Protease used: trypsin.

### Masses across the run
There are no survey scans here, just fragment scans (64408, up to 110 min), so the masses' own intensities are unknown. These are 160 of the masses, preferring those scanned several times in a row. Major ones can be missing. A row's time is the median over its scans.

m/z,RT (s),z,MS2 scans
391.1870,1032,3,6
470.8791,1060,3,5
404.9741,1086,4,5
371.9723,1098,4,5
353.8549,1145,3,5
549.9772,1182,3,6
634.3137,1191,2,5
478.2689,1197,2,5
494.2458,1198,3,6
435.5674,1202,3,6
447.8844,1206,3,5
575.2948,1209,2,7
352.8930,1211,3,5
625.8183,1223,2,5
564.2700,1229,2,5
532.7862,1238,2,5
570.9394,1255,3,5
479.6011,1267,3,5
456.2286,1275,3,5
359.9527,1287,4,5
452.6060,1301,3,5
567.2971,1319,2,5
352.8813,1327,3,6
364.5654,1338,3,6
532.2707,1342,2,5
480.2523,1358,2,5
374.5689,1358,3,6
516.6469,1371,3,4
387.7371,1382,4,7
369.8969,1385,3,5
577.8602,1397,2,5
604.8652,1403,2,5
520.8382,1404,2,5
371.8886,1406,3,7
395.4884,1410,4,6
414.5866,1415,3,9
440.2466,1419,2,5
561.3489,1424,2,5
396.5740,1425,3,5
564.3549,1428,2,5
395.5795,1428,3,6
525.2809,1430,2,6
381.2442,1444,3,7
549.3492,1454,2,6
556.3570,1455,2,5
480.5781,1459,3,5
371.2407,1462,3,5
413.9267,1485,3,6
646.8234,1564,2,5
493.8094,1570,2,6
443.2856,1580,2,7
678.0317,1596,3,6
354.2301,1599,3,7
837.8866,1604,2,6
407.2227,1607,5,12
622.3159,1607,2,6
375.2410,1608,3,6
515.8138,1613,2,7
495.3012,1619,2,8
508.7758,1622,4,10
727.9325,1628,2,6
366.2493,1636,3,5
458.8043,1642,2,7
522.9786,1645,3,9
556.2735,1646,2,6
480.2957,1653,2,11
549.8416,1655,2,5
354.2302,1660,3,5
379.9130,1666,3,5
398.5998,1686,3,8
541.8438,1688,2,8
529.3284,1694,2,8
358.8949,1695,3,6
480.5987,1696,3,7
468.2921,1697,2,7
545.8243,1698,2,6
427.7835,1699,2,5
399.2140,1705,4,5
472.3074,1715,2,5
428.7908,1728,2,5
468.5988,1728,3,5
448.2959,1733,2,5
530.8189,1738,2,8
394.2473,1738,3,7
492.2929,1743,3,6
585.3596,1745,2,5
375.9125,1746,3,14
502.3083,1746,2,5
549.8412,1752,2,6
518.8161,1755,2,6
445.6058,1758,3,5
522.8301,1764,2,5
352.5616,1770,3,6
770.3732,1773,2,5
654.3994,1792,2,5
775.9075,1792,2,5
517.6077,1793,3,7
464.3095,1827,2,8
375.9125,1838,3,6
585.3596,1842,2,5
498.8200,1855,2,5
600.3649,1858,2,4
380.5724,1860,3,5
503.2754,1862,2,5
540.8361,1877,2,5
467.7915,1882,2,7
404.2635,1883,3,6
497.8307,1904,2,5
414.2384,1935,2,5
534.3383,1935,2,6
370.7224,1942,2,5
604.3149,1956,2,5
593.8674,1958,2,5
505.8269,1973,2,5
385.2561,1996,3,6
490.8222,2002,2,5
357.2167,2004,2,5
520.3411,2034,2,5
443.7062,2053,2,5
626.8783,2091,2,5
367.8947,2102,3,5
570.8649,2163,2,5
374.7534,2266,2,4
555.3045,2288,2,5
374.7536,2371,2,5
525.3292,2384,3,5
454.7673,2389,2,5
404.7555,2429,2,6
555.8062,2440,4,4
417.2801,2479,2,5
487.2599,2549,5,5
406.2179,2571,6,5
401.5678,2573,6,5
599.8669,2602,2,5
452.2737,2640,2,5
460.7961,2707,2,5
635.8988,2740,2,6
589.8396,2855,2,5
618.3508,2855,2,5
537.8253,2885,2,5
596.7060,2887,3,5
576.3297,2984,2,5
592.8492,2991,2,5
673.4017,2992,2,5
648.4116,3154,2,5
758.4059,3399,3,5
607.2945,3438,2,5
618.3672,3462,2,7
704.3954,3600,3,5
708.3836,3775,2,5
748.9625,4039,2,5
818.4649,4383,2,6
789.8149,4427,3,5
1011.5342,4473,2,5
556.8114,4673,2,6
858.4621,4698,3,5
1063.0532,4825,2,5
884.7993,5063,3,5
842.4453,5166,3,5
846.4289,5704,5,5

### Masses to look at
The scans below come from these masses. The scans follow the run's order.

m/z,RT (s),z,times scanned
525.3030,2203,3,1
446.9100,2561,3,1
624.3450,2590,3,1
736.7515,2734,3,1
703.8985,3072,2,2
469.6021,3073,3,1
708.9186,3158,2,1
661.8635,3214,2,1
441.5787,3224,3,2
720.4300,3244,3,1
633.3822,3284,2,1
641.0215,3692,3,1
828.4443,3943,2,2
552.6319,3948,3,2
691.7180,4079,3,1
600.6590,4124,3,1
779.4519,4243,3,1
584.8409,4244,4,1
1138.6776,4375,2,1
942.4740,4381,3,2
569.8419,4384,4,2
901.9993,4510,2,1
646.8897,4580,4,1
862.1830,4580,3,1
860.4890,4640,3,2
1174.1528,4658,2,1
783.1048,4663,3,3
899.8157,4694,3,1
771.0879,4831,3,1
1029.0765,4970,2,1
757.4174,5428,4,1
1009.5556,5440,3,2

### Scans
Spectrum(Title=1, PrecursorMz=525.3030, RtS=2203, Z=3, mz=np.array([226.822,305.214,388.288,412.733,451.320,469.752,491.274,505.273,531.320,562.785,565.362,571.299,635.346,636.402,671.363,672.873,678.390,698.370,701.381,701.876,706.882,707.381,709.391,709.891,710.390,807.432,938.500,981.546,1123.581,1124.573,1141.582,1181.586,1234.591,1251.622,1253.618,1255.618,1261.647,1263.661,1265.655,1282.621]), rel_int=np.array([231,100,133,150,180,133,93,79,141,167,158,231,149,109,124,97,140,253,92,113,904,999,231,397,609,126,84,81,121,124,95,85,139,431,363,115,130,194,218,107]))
Likeliest peptide: [TMTpro]-RSFENANK[TMTpro] (very strong, 99%)
Peak assignments: 305.214 -> intact tag | 412.733 -> b4^2 | 451.320 -> y1 | 469.752 -> b5^2 | 505.273 -> b6^2 | 531.320 -> b2-NH3 | 565.362 -> y2 | 636.402 -> y3 | 678.390 -> b3-NH3 | 807.432 -> b4-NH3 | 938.500 -> b5 | 1123.581 -> b7

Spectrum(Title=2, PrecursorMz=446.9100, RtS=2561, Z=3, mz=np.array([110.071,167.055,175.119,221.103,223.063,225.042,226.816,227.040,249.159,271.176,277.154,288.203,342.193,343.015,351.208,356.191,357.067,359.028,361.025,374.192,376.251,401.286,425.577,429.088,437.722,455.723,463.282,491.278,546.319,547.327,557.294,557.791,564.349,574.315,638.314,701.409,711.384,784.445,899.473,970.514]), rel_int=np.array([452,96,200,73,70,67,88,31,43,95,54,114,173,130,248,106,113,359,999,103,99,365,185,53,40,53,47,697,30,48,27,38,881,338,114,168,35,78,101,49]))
Likeliest peptide: [TMTpro]-ADM[Oxidation]HYIIR (very strong, 99%)
Peak assignments: 110.071 -> H immonium | 175.119 -> y1 | 249.159 -> internal YI-CO | 271.176 -> y2-NH3 | 277.154 -> internal YI | 288.203 -> y2 | 351.208 -> y5^2 | 376.251 -> b1 | 401.286 -> y3 | 425.577 -> precursor-CH4SO^3 | 463.282 -> a2 | 491.278 -> b2 | 547.327 -> y4-NH3 | 564.349 -> y4 | 574.315 -> b3-CH4SO | 638.314 -> b3 | 701.409 -> y5 | 784.445 -> y6-CH4SO | 899.473 -> y7-CH4SO

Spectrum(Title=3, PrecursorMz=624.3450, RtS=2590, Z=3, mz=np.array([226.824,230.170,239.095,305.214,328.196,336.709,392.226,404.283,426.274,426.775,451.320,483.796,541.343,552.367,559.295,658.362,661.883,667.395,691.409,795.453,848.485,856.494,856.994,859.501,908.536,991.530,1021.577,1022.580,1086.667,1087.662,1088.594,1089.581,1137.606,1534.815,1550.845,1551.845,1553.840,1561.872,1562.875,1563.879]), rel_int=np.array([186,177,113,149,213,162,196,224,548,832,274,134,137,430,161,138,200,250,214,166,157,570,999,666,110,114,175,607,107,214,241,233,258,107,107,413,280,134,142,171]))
Likeliest peptide: [TMTpro]-VHNQPGLYVGQQAR (strong, 90%)
Peak assignments: 305.214 -> intact tag | 328.196 -> b3^2 | 392.226 -> b4^2 | 404.283 -> b1 | 541.343 -> b2 | 559.295 -> y5 | 658.362 -> y6 | 991.530 -> y9 | 1088.594 -> y10

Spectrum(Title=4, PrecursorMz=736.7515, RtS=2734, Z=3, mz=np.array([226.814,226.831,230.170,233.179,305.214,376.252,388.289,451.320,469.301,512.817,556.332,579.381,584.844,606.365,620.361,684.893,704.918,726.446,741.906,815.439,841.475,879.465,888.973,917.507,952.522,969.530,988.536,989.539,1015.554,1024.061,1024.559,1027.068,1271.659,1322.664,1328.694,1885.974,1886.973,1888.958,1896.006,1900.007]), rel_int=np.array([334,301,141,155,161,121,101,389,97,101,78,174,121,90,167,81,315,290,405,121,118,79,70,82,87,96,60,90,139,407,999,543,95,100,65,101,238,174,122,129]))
Likeliest peptide: [TMTpro]-AK[TMTpro]ESSGAQDFQK[TMTpro] (very strong, 99%)
Peak assignments: 305.214 -> intact tag | 376.252 -> b1 | 451.320 -> y1 | 469.301 -> b3^2 | 512.817 -> b4^2 | 556.332 -> b5^2 | 579.381 -> y2 | 584.844 -> b6^2 | 620.361 -> b7^2 | 726.446 -> y3 | 741.906 -> b9^2 | 815.439 -> b10^2 | 841.475 -> y4 | 879.465 -> b11^2 | 969.530 -> y5 | 1271.659 -> y9

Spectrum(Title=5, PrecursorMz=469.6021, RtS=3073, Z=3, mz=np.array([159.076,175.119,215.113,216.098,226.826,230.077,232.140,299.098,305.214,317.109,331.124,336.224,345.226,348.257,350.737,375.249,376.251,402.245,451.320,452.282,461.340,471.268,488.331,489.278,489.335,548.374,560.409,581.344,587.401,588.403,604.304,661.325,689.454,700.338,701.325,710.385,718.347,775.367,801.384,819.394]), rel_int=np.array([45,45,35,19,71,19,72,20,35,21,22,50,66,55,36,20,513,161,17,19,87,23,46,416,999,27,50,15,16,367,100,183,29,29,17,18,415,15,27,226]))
Likeliest peptide: [TMTpro]-ALVTGGDSGIGR (very strong, 99%)
Peak assignments: 159.076 -> internal TG | 175.119 -> y1 | 215.113 -> y2-NH3 | 216.098 -> internal TGG | 230.077 -> internal GGD | 232.140 -> y2 | 305.214 -> intact tag | 317.109 -> internal GGDS | 331.124 -> internal TGGD | 345.226 -> y3 | 348.257 -> a1 | 376.251 -> b1 | 402.245 -> y4 | 461.340 -> a2 | 471.268 -> y5-H2O | 489.278 -> y5 | 489.335 -> b2 | 560.409 -> a3 | 588.403 -> b3 | 604.304 -> y6 | 661.325 -> y7 | 689.454 -> b4 | 700.338 -> y8-H2O | 701.325 -> y8-NH3 | 718.347 -> y8 | 801.384 -> y9-H2O | 819.394 -> y9

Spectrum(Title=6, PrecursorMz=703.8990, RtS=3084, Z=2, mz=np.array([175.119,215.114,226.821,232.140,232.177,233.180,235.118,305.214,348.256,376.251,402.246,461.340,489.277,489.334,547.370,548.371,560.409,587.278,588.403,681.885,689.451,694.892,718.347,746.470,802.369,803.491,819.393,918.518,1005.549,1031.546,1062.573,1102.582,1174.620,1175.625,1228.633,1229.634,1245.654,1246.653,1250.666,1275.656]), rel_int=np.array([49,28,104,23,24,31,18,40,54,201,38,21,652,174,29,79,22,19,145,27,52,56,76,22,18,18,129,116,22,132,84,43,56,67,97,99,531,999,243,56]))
The same neutral mass as scan 5, at another charge and at about the same time. Shared peaks include that scan's b3, b4, y1, y2, y4, y5, y8 and y9.
Likeliest peptide: [TMTpro]-ALVTGGDSGIGR (very strong, 99%)
Peak assignments: 175.119 -> y1 | 215.114 -> y2-NH3 | 232.140 -> y2 | 305.214 -> intact tag | 348.256 -> a1 | 376.251 -> b1 | 402.246 -> y4 | 461.340 -> a2 | 489.277 -> y5 | 489.334 -> b2 | 560.409 -> a3 | 587.278 -> y6-NH3 | 588.403 -> b3 | 689.451 -> b4 | 694.892 -> precursor-H2O^2 | 718.347 -> y8 | 746.470 -> b5 | 802.369 -> y9-NH3 | 803.491 -> b6 | 819.393 -> y9 | 918.518 -> b7 | 1005.549 -> b8 | 1031.546 -> y11 | 1062.573 -> b9

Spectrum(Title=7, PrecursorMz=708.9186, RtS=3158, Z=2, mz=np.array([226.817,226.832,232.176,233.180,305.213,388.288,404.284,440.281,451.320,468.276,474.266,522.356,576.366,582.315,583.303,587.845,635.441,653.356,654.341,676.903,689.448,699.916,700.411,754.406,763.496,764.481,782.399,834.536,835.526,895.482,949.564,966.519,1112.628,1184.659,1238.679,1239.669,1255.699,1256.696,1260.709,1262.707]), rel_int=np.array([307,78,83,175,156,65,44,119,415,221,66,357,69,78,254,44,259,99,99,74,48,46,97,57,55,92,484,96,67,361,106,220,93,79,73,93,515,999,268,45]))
Likeliest peptide: [TMTpro]-YN[Deamidated]AQLAK[TMTpro] (strong, 90%) / [TMTpro]-YNAQ[Deamidated]LAK[TMTpro] (very weak, 10%)
The site of the modification is ambiguous.
Peak assignments under the best match: 305.213 -> intact tag | 440.281 -> a1 | 451.320 -> y1 | 468.276 -> b1 | 522.356 -> y2 | 583.303 -> b2 | 635.441 -> y3 | 654.341 -> b3 | 699.916 -> precursor-H2O^2 | 700.411 -> precursor-NH3^2 | 754.406 -> a4 | 763.496 -> y4 | 782.399 -> b4 | 834.536 -> y5 | 895.482 -> b5 | 949.564 -> y6 | 966.519 -> b6

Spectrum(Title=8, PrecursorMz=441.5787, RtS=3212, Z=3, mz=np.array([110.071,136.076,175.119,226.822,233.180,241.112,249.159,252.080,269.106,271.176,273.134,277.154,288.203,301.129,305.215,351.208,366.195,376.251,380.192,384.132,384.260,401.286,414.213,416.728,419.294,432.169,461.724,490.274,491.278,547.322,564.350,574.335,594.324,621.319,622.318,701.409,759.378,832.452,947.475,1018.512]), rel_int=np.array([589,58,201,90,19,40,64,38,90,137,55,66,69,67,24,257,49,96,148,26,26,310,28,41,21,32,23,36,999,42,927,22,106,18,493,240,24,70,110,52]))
Relative to scan 2, this peptide measures about 15.99 Da lighter. Shared peaks include that scan's b1, b2, y1, y2, y3, y4, y5 and y5^2. Moved by the same mass: that scan's b3 to 622.318.
Likeliest peptide: [TMTpro]-ADMHYIIR (very strong, 99%)
Peak assignments: 110.071 -> H immonium | 136.076 -> Y immonium | 175.119 -> y1 | 241.112 -> internal MH-CO | 249.159 -> internal YI-CO | 269.106 -> internal MH | 271.176 -> y2-NH3 | 273.134 -> internal HY-CO | 277.154 -> internal YI | 288.203 -> y2 | 301.129 -> internal HY | 305.215 -> intact tag | 351.208 -> y5^2 | 376.251 -> b1 | 380.192 -> b4^2 | 384.132 -> internal DMH | 384.260 -> y3-NH3 | 401.286 -> y3 | 414.213 -> internal HYI | 416.728 -> y6^2 | 432.169 -> internal MHY | 461.724 -> b5^2 | 491.278 -> b2 | 547.322 -> y4-NH3 | 564.350 -> y4 | 594.324 -> a3 | 622.318 -> b3 | 701.409 -> y5 | 759.378 -> b4 | 832.452 -> y6 | 947.475 -> y7

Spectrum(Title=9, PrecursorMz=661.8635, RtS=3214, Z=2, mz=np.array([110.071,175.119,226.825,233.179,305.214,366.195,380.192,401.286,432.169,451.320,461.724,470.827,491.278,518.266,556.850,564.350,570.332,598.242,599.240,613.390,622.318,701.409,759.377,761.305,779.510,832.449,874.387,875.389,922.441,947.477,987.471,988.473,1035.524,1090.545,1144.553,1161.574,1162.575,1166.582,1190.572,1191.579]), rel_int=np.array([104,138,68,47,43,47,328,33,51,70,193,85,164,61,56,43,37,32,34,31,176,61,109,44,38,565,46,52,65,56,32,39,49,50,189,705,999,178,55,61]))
Same neutral mass as scan 8, at another charge and at about the same time. Recurring here: that scan's b4^2, b5^2, y1, y3, y4, y5, y6 and y7.
Likeliest peptide: [TMTpro]-ADMHYIIR (very strong, 99%)
Peak assignments: 110.071 -> H immonium | 175.119 -> y1 | 305.214 -> intact tag | 380.192 -> b4^2 | 401.286 -> y3 | 432.169 -> internal MHY | 461.724 -> b5^2 | 491.278 -> b2 | 518.266 -> b6^2 | 564.350 -> y4 | 622.318 -> b3 | 701.409 -> y5 | 759.377 -> b4 | 832.449 -> y6 | 922.441 -> b5 | 947.477 -> y7 | 1035.524 -> b6

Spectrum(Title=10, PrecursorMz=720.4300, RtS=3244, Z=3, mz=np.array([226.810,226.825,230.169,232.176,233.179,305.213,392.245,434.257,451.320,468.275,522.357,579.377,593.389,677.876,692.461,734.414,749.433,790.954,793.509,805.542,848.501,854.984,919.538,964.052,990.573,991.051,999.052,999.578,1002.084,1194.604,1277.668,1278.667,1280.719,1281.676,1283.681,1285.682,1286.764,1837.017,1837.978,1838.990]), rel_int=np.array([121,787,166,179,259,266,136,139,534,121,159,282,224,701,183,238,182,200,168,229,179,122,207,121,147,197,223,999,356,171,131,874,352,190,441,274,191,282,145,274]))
Likeliest peptide: [TMTpro]-SAQSK[TMTpro]EDLIQK[TMTpro] (strong, 95%)
Peak assignments: 305.213 -> intact tag | 392.245 -> b1 | 451.320 -> y1 | 579.377 -> y2 | 677.876 -> b7^2 | 692.461 -> y3 | 734.414 -> b8^2 | 790.954 -> b9^2 | 805.542 -> y4 | 854.984 -> b10^2
Probable co-eluting peptide: [TMTpro]-ETITVAAK[TMTpro], 2+, precursor 720.95. Ions: 522.357 -> y2 | 593.389 -> y3 | 749.433 -> b4 | 793.509 -> y5 | 848.501 -> b5 | 919.538 -> b6 | 990.573 -> b7

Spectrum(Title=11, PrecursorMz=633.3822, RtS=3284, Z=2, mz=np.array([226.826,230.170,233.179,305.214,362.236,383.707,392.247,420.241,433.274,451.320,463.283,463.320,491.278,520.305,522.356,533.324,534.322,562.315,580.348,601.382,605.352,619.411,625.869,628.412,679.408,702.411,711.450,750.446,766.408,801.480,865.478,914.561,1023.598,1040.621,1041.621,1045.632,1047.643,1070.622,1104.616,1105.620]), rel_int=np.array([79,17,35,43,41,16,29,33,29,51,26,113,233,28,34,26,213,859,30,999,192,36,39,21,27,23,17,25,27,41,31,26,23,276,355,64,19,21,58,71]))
Likeliest peptide: [TMTpro]-SVM[Oxidation]AGVIIR (strong, 90%)
Peak assignments: 305.214 -> intact tag | 392.247 -> b1 | 463.320 -> a2 | 601.382 -> precursor-CH4SO^2 | 628.412 -> y6 | 702.411 -> b5-CH4SO | 711.450 -> y7-CH4SO | 766.408 -> b5 | 801.480 -> b6-CH4SO | 865.478 -> b6 | 914.561 -> b7-CH4SO

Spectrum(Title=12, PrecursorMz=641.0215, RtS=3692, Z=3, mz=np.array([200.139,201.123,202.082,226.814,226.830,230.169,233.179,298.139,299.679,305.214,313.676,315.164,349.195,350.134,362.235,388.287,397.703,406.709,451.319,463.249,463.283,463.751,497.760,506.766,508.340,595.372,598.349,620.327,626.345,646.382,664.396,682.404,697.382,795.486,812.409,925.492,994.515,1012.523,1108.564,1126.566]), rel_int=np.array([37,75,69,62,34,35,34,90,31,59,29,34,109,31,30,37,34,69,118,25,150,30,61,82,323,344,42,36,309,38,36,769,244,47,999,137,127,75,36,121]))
Likeliest peptide: [TMTpro]-GTYADLSNISSGK[TMTpro] (very strong, 99%)
Peak assignments: 201.123 -> internal LS | 202.082 -> internal SN | 305.214 -> intact tag | 315.164 -> internal LSN | 350.134 -> internal YAD | 362.235 -> b1 | 451.319 -> y1 | 463.283 -> b2 | 508.340 -> y2 | 595.372 -> y3 | 598.349 -> a3 | 626.345 -> b3 | 664.396 -> y4-H2O | 682.404 -> y4 | 697.382 -> b4 | 795.486 -> y5 | 812.409 -> b5 | 925.492 -> b6 | 994.515 -> b7-H2O | 1012.523 -> b7 | 1108.564 -> b8-H2O | 1126.566 -> b8

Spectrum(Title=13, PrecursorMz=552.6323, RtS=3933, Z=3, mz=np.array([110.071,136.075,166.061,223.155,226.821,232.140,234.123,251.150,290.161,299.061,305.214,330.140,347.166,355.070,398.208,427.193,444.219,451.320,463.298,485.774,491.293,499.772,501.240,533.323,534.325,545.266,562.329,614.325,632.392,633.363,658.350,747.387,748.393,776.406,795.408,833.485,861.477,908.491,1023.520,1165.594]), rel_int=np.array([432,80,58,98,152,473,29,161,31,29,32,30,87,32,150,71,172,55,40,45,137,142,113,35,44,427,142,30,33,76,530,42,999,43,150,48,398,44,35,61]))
Likeliest peptide: [TMTpro]-WAADIHITPDGR (very strong, 99%)
Peak assignments: 110.071 -> H immonium | 223.155 -> internal IH-CO | 232.140 -> y2 | 251.150 -> internal IH | 305.214 -> intact tag | 330.140 -> y3-NH3 | 347.166 -> y3 | 398.208 -> y7^2 | 427.193 -> y4-NH3 | 444.219 -> y4 | 463.298 -> a1 | 491.293 -> b1 | 499.772 -> b6^2 | 545.266 -> y5 | 562.329 -> b2 | 633.363 -> b3 | 658.350 -> y6 | 748.393 -> b4 | 795.408 -> y7 | 833.485 -> a5 | 861.477 -> b5 | 908.491 -> y8 | 1023.520 -> y9 | 1165.594 -> y11

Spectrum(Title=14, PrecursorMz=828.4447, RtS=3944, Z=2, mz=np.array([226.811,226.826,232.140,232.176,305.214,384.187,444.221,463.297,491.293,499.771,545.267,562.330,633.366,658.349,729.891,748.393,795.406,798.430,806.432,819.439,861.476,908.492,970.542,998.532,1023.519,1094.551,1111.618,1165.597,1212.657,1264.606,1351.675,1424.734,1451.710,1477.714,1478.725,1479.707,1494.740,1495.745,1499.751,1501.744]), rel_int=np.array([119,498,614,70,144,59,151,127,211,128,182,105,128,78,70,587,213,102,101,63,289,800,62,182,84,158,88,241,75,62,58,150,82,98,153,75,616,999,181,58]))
Same neutral mass as scan 13, in a different charge state and at about the same time. The peaks in common include that scan's y2, y4, y5, y6, y7, y8, y9 and y11.
Likeliest peptide: [TMTpro]-WAADIHITPDGR (very strong, 99%)
Peak assignments: 232.140 -> y2 | 305.214 -> intact tag | 444.221 -> y4 | 463.297 -> a1 | 491.293 -> b1 | 499.771 -> b6^2 | 545.267 -> y5 | 562.330 -> b2 | 633.366 -> b3 | 658.349 -> y6 | 748.393 -> b4 | 795.406 -> y7 | 819.439 -> precursor-H2O^2 | 861.476 -> b5 | 908.492 -> y8 | 970.542 -> a6 | 998.532 -> b6 | 1023.519 -> y9 | 1094.551 -> y10 | 1111.618 -> b7 | 1165.597 -> y11 | 1212.657 -> b8 | 1424.734 -> b10

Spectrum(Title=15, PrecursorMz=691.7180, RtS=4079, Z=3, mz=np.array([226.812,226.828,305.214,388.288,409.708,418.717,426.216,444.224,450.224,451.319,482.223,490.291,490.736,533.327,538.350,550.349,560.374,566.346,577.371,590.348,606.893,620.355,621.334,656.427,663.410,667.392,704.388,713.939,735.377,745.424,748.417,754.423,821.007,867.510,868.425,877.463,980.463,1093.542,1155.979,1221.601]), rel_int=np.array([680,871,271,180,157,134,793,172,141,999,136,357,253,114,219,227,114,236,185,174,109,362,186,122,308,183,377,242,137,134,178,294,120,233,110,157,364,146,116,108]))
Likeliest peptide: [TMTpro]-VADNM[Oxidation]ELILSTDK[TMTpro] (very strong, 99%)
Peak assignments: 305.214 -> intact tag | 451.319 -> y1 | 566.346 -> y2 | 590.348 -> b3 | 667.392 -> y3 | 704.388 -> b4 | 754.423 -> y4 | 867.510 -> y5 | 980.463 -> b6 | 1093.542 -> b7

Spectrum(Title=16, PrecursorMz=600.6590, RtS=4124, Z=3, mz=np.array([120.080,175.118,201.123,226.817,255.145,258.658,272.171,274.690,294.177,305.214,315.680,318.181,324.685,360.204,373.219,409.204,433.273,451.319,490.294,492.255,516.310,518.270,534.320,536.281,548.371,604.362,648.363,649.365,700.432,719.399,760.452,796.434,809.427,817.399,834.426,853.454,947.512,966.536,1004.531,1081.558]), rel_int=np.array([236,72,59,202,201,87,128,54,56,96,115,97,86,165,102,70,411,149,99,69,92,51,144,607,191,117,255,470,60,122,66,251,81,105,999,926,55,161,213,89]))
Likeliest peptide: [TMTpro]-QTNADIGFIYTPR (very strong, 99%)
Peak assignments: 120.080 -> F immonium | 175.118 -> y1 | 255.145 -> y2-NH3 | 272.171 -> y2 | 305.214 -> intact tag | 318.181 -> internal IGF | 373.219 -> y3 | 433.273 -> b1 | 516.310 -> b2-H2O | 518.270 -> y4-H2O | 534.320 -> b2 | 536.281 -> y4 | 648.363 -> b3 | 649.365 -> y5 | 719.399 -> b4 | 796.434 -> y6 | 817.399 -> b5-NH3 | 834.426 -> b5 | 853.454 -> y7 | 947.512 -> b6 | 966.536 -> y8 | 1004.531 -> b7 | 1081.558 -> y9

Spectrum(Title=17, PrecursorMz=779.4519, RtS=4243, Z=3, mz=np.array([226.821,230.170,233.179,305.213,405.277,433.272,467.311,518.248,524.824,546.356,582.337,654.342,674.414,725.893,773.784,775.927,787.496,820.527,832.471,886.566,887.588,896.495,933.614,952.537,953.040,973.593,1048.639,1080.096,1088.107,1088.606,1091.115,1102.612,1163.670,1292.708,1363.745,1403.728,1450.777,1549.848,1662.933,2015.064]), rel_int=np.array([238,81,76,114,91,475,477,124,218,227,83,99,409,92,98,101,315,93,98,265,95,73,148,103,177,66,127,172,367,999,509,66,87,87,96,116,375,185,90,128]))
Likeliest peptide: [TMTpro]-QLQLVSAEDDLAAAK[TMTpro]R (very strong, 99%)
Peak assignments: 305.213 -> intact tag | 405.277 -> a1 | 433.272 -> b1 | 467.311 -> y6^2 | 524.824 -> y7^2 | 546.356 -> b2 | 582.337 -> y8^2 | 674.414 -> b3 | 725.893 -> y11^2 | 787.496 -> b4 | 820.527 -> y5 | 886.566 -> b5 | 933.614 -> y6 | 952.537 -> y15^2 | 953.040 -> y15^2 M+1 | 973.593 -> b6 | 1048.639 -> y7 | 1163.670 -> y8 | 1292.708 -> y9 | 1363.745 -> y10 | 1403.728 -> b10 | 1450.777 -> y11 | 1549.848 -> y12 | 1662.933 -> y13

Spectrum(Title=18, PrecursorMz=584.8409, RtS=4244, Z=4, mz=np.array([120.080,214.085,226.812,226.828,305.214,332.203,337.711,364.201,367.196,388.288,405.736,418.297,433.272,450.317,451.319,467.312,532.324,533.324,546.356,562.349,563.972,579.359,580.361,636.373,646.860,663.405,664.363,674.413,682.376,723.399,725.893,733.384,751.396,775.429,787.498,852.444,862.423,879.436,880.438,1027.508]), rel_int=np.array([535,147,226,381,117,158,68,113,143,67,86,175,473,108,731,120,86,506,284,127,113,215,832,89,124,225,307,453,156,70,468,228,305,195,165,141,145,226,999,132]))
The same neutral mass as scan 17, at another charge and at about the same time. Shared peaks include scan 17's b1, b2, b3, b4, y6^2 and y11^2.
Likeliest peptide: [TMTpro]-QLQLVSAEDDLAAAK[TMTpro]R (very strong, 99%)
Peak assignments: 305.214 -> intact tag | 433.272 -> b1 | 467.312 -> y6^2 | 546.356 -> b2 | 646.860 -> y9^2 | 674.413 -> b3 | 682.376 -> y10^2 | 725.893 -> y11^2 | 775.429 -> y12^2 | 787.498 -> b4

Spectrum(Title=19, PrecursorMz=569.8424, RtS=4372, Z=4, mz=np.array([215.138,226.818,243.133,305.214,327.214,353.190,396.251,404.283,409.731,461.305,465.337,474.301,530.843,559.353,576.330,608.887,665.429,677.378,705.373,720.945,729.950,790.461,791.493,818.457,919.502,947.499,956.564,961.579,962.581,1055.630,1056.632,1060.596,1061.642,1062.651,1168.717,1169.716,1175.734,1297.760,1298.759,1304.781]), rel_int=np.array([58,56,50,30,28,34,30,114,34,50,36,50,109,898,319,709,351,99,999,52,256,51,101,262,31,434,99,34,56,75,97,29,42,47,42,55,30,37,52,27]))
Likeliest peptide: [TMTpro]-VGDEIEIIGIRPTQK[TMTpro] (very strong, 99%)
Peak assignments: 215.138 -> internal EI-CO | 243.133 -> internal EI | 305.214 -> intact tag | 327.214 -> internal GIR | 404.283 -> b1 | 461.305 -> b2 | 576.330 -> b3 | 608.887 -> y8^2 | 665.429 -> y9^2 | 677.378 -> a4 | 705.373 -> b4 | 720.945 -> y10-H2O^2 | 729.950 -> y10^2 | 790.461 -> a5 | 818.457 -> b5 | 919.502 -> a6 | 947.499 -> b6

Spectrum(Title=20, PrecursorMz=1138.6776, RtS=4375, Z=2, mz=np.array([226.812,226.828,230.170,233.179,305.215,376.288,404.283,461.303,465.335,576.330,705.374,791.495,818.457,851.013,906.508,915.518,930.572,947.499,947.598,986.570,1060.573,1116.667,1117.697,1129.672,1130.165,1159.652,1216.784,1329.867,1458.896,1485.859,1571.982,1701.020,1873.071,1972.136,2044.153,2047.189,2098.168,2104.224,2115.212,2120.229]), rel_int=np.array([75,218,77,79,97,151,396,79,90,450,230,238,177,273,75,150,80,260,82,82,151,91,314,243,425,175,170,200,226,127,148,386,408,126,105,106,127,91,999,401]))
Same neutral mass as scan 19, in a different charge state and at about the same time. The peaks in common include scan 19's b1, b2, b3, b4, b5 and b6.
Likeliest peptide: [TMTpro]-VGDEIEIIGIRPTQK[TMTpro] (very strong, 99%)
Peak assignments: 305.215 -> intact tag | 376.288 -> a1 | 404.283 -> b1 | 461.303 -> b2 | 576.330 -> b3 | 705.374 -> b4 | 818.457 -> b5 | 851.013 -> y12^2 | 947.499 -> b6 | 1129.672 -> precursor-H2O^2 | 1130.165 -> precursor-NH3^2 | 1458.896 -> y10 | 1571.982 -> y11 | 1701.020 -> y12 | 1873.071 -> y14

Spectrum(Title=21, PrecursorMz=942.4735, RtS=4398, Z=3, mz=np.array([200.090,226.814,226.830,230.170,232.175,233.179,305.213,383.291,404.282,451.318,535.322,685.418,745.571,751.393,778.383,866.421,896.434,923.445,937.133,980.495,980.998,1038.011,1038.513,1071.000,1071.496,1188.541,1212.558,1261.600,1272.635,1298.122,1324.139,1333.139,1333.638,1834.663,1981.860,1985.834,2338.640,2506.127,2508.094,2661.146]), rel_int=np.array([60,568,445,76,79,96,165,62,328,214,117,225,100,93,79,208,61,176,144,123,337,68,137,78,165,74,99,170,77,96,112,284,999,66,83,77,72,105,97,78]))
Likeliest peptide: [TMTpro]-VMTDN[Deamidated]GWFAARPSGTEDAYK[TMTpro] (strong, 90%)
Peak assignments: 305.213 -> intact tag | 404.282 -> b1 | 451.318 -> y1 | 535.322 -> b2 | 685.418 -> y3 | 751.393 -> b4 | 866.421 -> b5 | 923.445 -> b6 | 980.495 -> y15^2 | 1038.011 -> y16^2 | 1038.513 -> y16^2 M+1 | 1071.000 -> b17^2 | 1071.496 -> b17^2 M+1

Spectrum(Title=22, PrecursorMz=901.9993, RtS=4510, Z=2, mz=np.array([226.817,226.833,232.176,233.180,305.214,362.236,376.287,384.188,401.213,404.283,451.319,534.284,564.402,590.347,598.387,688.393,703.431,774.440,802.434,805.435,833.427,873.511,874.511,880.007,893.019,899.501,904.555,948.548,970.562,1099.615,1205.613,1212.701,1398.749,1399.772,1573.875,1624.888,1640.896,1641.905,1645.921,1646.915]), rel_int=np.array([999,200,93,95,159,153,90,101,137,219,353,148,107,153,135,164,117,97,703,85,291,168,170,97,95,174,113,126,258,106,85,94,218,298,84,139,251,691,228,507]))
Likeliest peptide: [TMTpro]-GGDLGQ[Deamidated]PFQFK[TMTpro] (very strong, 98%)
Peak assignments: 305.214 -> intact tag | 362.236 -> b1 | 451.319 -> y1 | 534.284 -> b3 | 598.387 -> y2 | 805.435 -> a6 | 833.427 -> b6 | 873.511 -> y4 | 874.511 -> y4 M+1 | 970.562 -> y5 | 1099.615 -> y6 | 1205.613 -> b9

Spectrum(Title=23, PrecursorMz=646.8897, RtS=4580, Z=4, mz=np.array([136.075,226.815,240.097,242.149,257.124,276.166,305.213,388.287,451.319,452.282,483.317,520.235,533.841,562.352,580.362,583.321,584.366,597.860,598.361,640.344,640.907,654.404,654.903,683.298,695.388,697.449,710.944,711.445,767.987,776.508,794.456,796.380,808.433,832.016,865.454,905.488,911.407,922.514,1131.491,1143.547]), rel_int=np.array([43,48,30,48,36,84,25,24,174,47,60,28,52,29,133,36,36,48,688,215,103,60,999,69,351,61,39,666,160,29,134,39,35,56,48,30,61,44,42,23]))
Likeliest peptide: [TMTpro]-K[TMTpro]VETELILQQVDEK[TMTpro] (very strong, 99%)
Peak assignments: 242.149 -> internal LQ | 257.124 -> internal QQ | 305.213 -> intact tag | 451.319 -> y1 | 483.317 -> b3^2 | 533.841 -> b4^2 | 562.352 -> y2-H2O | 580.362 -> y2 | 598.361 -> b5^2 | 654.903 -> b6^2 | 695.388 -> y3 | 711.445 -> b7^2 | 767.987 -> b8^2 | 794.456 -> y4 | 832.016 -> b9^2 | 905.488 -> y5-NH3 | 922.514 -> y5
Probable co-eluting peptide: [TMTpro]-FMGPAGYDLYEDTR, 3+, precursor 646.98. Ions: 276.166 -> y2 | 520.235 -> y4 | 583.321 -> b2 | 640.344 -> b3 | 683.298 -> y5 | 796.380 -> y6 | 808.433 -> b5 | 865.454 -> b6 | 911.407 -> y7 | 1131.491 -> y9 | 1143.547 -> b8

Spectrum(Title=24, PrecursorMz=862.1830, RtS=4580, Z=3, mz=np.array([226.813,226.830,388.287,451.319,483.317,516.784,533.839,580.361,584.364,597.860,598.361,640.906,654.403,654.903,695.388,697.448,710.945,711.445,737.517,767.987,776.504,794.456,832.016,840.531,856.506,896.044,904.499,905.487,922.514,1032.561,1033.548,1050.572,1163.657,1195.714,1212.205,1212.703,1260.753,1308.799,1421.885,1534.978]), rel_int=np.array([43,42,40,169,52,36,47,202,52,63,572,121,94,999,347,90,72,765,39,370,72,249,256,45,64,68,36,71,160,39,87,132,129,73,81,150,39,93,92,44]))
The same neutral mass as scan 23, at another charge and at about the same time. Recurring here: scan 23's b7^2, b8^2, b9^2, y1, y2, y3, y4 and y5.
Likeliest peptide: [TMTpro]-K[TMTpro]VETELILQQVDEK[TMTpro] (very strong, 99%)
Peak assignments: 451.319 -> y1 | 483.317 -> b3^2 | 516.784 -> y6-H2O^2 | 533.839 -> b4^2 | 580.361 -> y2 | 598.361 -> b5^2 | 654.903 -> b6^2 | 695.388 -> y3 | 711.445 -> b7^2 | 737.517 -> b1 | 767.987 -> b8^2 | 794.456 -> y4 | 832.016 -> b9^2 | 856.506 -> precursor-NH3^3 | 896.044 -> b10^2 | 904.499 -> y5-H2O | 905.487 -> y5-NH3 | 922.514 -> y5 | 1032.561 -> y6-H2O | 1033.548 -> y6-NH3 | 1050.572 -> y6 | 1163.657 -> y7 | 1195.714 -> b5 | 1308.799 -> b6 | 1421.885 -> b7 | 1534.978 -> b8

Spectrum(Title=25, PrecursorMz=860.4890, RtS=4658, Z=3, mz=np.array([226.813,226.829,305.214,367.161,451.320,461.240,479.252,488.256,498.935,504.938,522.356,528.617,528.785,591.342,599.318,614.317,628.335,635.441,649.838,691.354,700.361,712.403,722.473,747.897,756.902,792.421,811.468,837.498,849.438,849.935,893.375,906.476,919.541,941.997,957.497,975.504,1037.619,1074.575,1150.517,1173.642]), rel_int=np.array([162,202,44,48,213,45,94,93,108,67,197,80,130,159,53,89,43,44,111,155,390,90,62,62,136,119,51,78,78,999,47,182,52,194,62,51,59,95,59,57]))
Likeliest peptide: no peptide assigned

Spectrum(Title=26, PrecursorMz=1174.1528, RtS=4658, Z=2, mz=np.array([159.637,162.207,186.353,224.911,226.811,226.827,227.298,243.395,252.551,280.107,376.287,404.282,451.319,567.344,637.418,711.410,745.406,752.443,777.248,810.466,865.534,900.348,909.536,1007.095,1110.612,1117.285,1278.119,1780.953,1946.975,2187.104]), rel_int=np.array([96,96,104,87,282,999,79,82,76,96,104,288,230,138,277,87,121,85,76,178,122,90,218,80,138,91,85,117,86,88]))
Likeliest peptide: [TMTpro]-VYSGVVNSGDTVLN[Deamidated]SVK[TMTpro] (very strong, 99%)
Peak assignments: 376.287 -> a1 | 404.282 -> b1 | 451.319 -> y1 | 567.344 -> b2 | 637.418 -> y3 | 752.443 -> y4 | 810.466 -> b5 | 865.534 -> y5 | 909.536 -> b6 | 1110.612 -> b8 | 1780.953 -> y15

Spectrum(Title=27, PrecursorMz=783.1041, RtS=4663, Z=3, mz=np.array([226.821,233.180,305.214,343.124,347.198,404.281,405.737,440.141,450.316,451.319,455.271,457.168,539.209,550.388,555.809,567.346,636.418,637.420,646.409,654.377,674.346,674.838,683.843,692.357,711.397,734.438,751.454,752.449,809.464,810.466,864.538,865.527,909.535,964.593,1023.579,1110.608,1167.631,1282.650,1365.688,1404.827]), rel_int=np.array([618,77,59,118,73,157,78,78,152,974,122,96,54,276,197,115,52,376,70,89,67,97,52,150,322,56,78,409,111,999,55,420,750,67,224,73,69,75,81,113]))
Same neutral mass as scan 26, in a different charge state and at about the same time. The peaks in common include that scan's b2, b5, b6, b8, y1, y3, y4 and y5.
Likeliest peptide: [TMTpro]-VYSGVVNSGDTVLN[Deamidated]SVK[TMTpro] (very strong, 99%)
Peak assignments: 305.214 -> intact tag | 404.281 -> b1 | 451.319 -> y1 | 550.388 -> y2 | 567.346 -> b2 | 637.420 -> y3 | 654.377 -> b3 | 711.397 -> b4 | 734.438 -> y4-H2O | 752.449 -> y4 | 810.466 -> b5 | 865.527 -> y5 | 909.535 -> b6 | 964.593 -> y6 | 1023.579 -> b7 | 1110.608 -> b8 | 1167.631 -> b9 | 1282.650 -> b10 | 1365.688 -> b11-H2O

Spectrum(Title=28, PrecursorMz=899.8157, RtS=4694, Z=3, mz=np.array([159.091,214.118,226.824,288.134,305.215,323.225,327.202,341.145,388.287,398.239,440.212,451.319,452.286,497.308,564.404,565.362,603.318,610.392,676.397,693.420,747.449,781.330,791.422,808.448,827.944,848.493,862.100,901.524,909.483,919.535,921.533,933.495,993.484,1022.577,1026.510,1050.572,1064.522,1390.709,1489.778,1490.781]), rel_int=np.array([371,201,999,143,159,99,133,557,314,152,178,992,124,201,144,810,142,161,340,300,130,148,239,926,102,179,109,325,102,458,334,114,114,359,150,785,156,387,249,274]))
Likeliest peptide: AAAIAVIHTAMPAGDVWTIDQNK[TMTpro] (very strong, 99%)
Peak assignments: 159.091 -> W immonium | 214.118 -> b3 | 288.134 -> internal WT | 305.215 -> intact tag | 327.202 -> b4 | 341.145 -> internal PAGD | 398.239 -> b5 | 440.212 -> internal PAGDV | 451.319 -> y1 | 497.308 -> b6 | 565.362 -> y2 | 610.392 -> b7 | 676.397 -> y3-NH3 | 693.420 -> y3 | 747.449 -> b8 | 791.422 -> y4-NH3 | 808.448 -> y4 | 848.493 -> b9 | 901.524 -> b10-H2O | 919.535 -> b10 | 921.533 -> y5 | 1022.577 -> y6 | 1050.572 -> b11 | 1390.709 -> b15 | 1489.778 -> b16 | 1490.781 -> b16 M+1

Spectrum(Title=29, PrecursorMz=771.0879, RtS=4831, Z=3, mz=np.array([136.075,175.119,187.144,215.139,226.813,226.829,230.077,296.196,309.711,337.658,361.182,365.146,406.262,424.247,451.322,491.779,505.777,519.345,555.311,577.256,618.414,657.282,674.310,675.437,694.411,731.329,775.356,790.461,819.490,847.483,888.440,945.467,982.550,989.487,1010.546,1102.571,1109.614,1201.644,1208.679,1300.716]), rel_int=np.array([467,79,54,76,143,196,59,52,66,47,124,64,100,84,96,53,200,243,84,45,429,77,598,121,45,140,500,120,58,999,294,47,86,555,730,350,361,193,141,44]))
Likeliest peptide: [TMTpro]-TLVGN[Deamidated]GYVVITITPSEGER via the M+1 peak (strong, 90%)
Peak assignments: 136.075 -> Y immonium | 175.119 -> y1 | 187.144 -> internal IT-CO | 215.139 -> internal IT | 230.077 -> internal GN[Deamidated]G | 337.658 -> y6^2 | 361.182 -> y3 | 406.262 -> b1 | 519.345 -> b2 | 577.256 -> y5 | 618.414 -> b3 | 657.282 -> y6-NH3 | 674.310 -> y6 | 675.437 -> b4 | 775.356 -> y7 | 790.461 -> b5 | 819.490 -> a6 | 847.483 -> b6 | 888.440 -> y8 | 982.550 -> a7 | 989.487 -> y9 | 1010.546 -> b7 | 1102.571 -> y10 | 1109.614 -> b8 | 1201.644 -> y11 | 1208.679 -> b9 | 1300.716 -> y12

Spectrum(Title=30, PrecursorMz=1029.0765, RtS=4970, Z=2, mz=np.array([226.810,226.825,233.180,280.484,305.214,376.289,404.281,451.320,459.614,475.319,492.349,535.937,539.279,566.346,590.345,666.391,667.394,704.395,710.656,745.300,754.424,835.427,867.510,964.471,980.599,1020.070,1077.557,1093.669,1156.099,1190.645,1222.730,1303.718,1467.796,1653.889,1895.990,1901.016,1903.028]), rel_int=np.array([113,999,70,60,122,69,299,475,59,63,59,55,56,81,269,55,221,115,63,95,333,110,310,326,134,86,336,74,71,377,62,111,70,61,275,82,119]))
Against scan 15, the neutral mass is about 15.99 Da lighter. Recurring here: scan 15's b3, b4, y1, y2, y3, y4 and y5. Moved by the same mass: that scan's b6 to 964.471, b7 to 1077.557.
Likeliest peptide: [TMTpro]-VADNMELILSTDK[TMTpro] (very strong, 99%)
Peak assignments: 305.214 -> intact tag | 376.289 -> a1 | 404.281 -> b1 | 451.320 -> y1 | 475.319 -> b2 | 566.346 -> y2 | 590.345 -> b3 | 667.394 -> y3 | 704.395 -> b4 | 754.424 -> y4 | 835.427 -> b5 | 867.510 -> y5 | 964.471 -> b6 | 980.599 -> y6 | 1020.070 -> precursor-H2O^2 | 1077.557 -> b7 | 1093.669 -> y7 | 1190.645 -> b8 | 1222.730 -> y8 | 1303.718 -> b9 | 1467.796 -> y10 | 1653.889 -> y12

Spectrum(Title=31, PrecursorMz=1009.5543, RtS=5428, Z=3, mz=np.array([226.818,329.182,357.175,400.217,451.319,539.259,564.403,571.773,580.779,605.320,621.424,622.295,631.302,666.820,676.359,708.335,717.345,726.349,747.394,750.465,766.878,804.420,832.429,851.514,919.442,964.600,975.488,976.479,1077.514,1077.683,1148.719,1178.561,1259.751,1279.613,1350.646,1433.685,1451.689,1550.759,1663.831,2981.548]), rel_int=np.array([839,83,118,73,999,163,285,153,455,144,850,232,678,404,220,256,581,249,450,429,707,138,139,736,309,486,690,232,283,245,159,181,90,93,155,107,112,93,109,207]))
Likeliest peptide: [TMTpro]-ANDAAGDGTTTATVLAQSIITEGLK[TMTpro] (very strong, 99%)
Peak assignments: 329.182 -> internal QSI | 400.217 -> internal LAQS | 451.319 -> y1 | 564.403 -> y2 | 605.320 -> b3 | 621.424 -> y3 | 676.359 -> b4 | 747.394 -> b5 | 750.465 -> y4 | 804.420 -> b6 | 851.514 -> y5 | 919.442 -> b7 | 964.600 -> y6 | 1077.514 -> b9 | 1077.683 -> y7 | 1178.561 -> b10 | 1279.613 -> b11 | 1350.646 -> b12 | 1433.685 -> b13-H2O | 1451.689 -> b13 | 1550.759 -> b14 | 1663.831 -> b15

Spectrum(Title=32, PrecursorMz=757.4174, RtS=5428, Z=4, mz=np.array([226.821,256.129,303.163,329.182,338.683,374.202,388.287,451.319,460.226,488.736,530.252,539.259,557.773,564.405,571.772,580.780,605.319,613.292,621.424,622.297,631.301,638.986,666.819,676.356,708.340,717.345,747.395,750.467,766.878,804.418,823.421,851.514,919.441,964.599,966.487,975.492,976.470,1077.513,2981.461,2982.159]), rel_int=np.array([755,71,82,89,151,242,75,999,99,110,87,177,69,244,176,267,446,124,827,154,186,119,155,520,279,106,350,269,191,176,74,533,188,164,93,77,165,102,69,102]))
The same neutral mass as scan 31, in a different charge state and at about the same time. The peaks in common include scan 31's b7, b9, y1, y2, y3, y4, y5 and y6.
Likeliest peptide: [TMTpro]-ANDAAGDGTTTATVLAQSIITEGLK[TMTpro] (very strong, 99%)
Peak assignments: 329.182 -> internal QSI | 451.319 -> y1 | 564.405 -> y2 | 605.319 -> b3 | 621.424 -> y3 | 676.356 -> b4 | 747.395 -> b5 | 750.467 -> y4 | 804.418 -> b6 | 851.514 -> y5 | 919.441 -> b7 | 964.599 -> y6 | 976.470 -> b8 | 1077.513 -> b9

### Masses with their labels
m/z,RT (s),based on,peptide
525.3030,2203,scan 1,[TMTpro]-RSFENANK[TMTpro]
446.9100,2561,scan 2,[TMTpro]-ADM[Oxidation]HYIIR
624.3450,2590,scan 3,[TMTpro]-VHNQPGLYVGQQAR
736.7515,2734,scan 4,[TMTpro]-AK[TMTpro]ESSGAQDFQK[TMTpro]
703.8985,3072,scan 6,[TMTpro]-ALVTGGDSGIGR
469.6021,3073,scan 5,[TMTpro]-ALVTGGDSGIGR
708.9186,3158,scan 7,[TMTpro]-YN[Deamidated]AQLAK[TMTpro] (site uncertain)
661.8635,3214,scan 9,[TMTpro]-ADMHYIIR
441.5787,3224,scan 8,[TMTpro]-ADMHYIIR
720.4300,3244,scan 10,[TMTpro]-SAQSK[TMTpro]EDLIQK[TMTpro]
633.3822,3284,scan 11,[TMTpro]-SVM[Oxidation]AGVIIR
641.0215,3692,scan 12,[TMTpro]-GTYADLSNISSGK[TMTpro]
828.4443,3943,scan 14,[TMTpro]-WAADIHITPDGR
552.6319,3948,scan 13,[TMTpro]-WAADIHITPDGR
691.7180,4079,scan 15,[TMTpro]-VADNM[Oxidation]ELILSTDK[TMTpro]
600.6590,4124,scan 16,[TMTpro]-QTNADIGFIYTPR
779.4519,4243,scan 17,[TMTpro]-QLQLVSAEDDLAAAK[TMTpro]R
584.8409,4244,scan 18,[TMTpro]-QLQLVSAEDDLAAAK[TMTpro]R
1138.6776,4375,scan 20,[TMTpro]-VGDEIEIIGIRPTQK[TMTpro]
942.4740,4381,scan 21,[TMTpro]-VMTDN[Deamidated]GWFAARPSGTEDAYK[TMTpro]
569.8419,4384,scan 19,[TMTpro]-VGDEIEIIGIRPTQK[TMTpro]
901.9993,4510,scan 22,[TMTpro]-GGDLGQ[Deamidated]PFQFK[TMTpro]
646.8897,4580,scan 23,[TMTpro]-K[TMTpro]VETELILQQVDEK[TMTpro]
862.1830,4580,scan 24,[TMTpro]-K[TMTpro]VETELILQQVDEK[TMTpro]
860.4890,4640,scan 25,unassigned
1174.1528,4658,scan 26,[TMTpro]-VYSGVVNSGDTVLN[Deamidated]SVK[TMTpro]
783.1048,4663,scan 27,[TMTpro]-VYSGVVNSGDTVLN[Deamidated]SVK[TMTpro]
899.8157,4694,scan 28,AAAIAVIHTAMPAGDVWTIDQNK[TMTpro]
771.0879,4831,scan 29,[TMTpro]-TLVGN[Deamidated]GYVVITITPSEGER via the M+1 peak
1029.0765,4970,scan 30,[TMTpro]-VADNMELILSTDK[TMTpro]
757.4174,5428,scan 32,[TMTpro]-ANDAAGDGTTTATVLAQSIITEGLK[TMTpro]
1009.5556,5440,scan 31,[TMTpro]-ANDAAGDGTTTATVLAQSIITEGLK[TMTpro]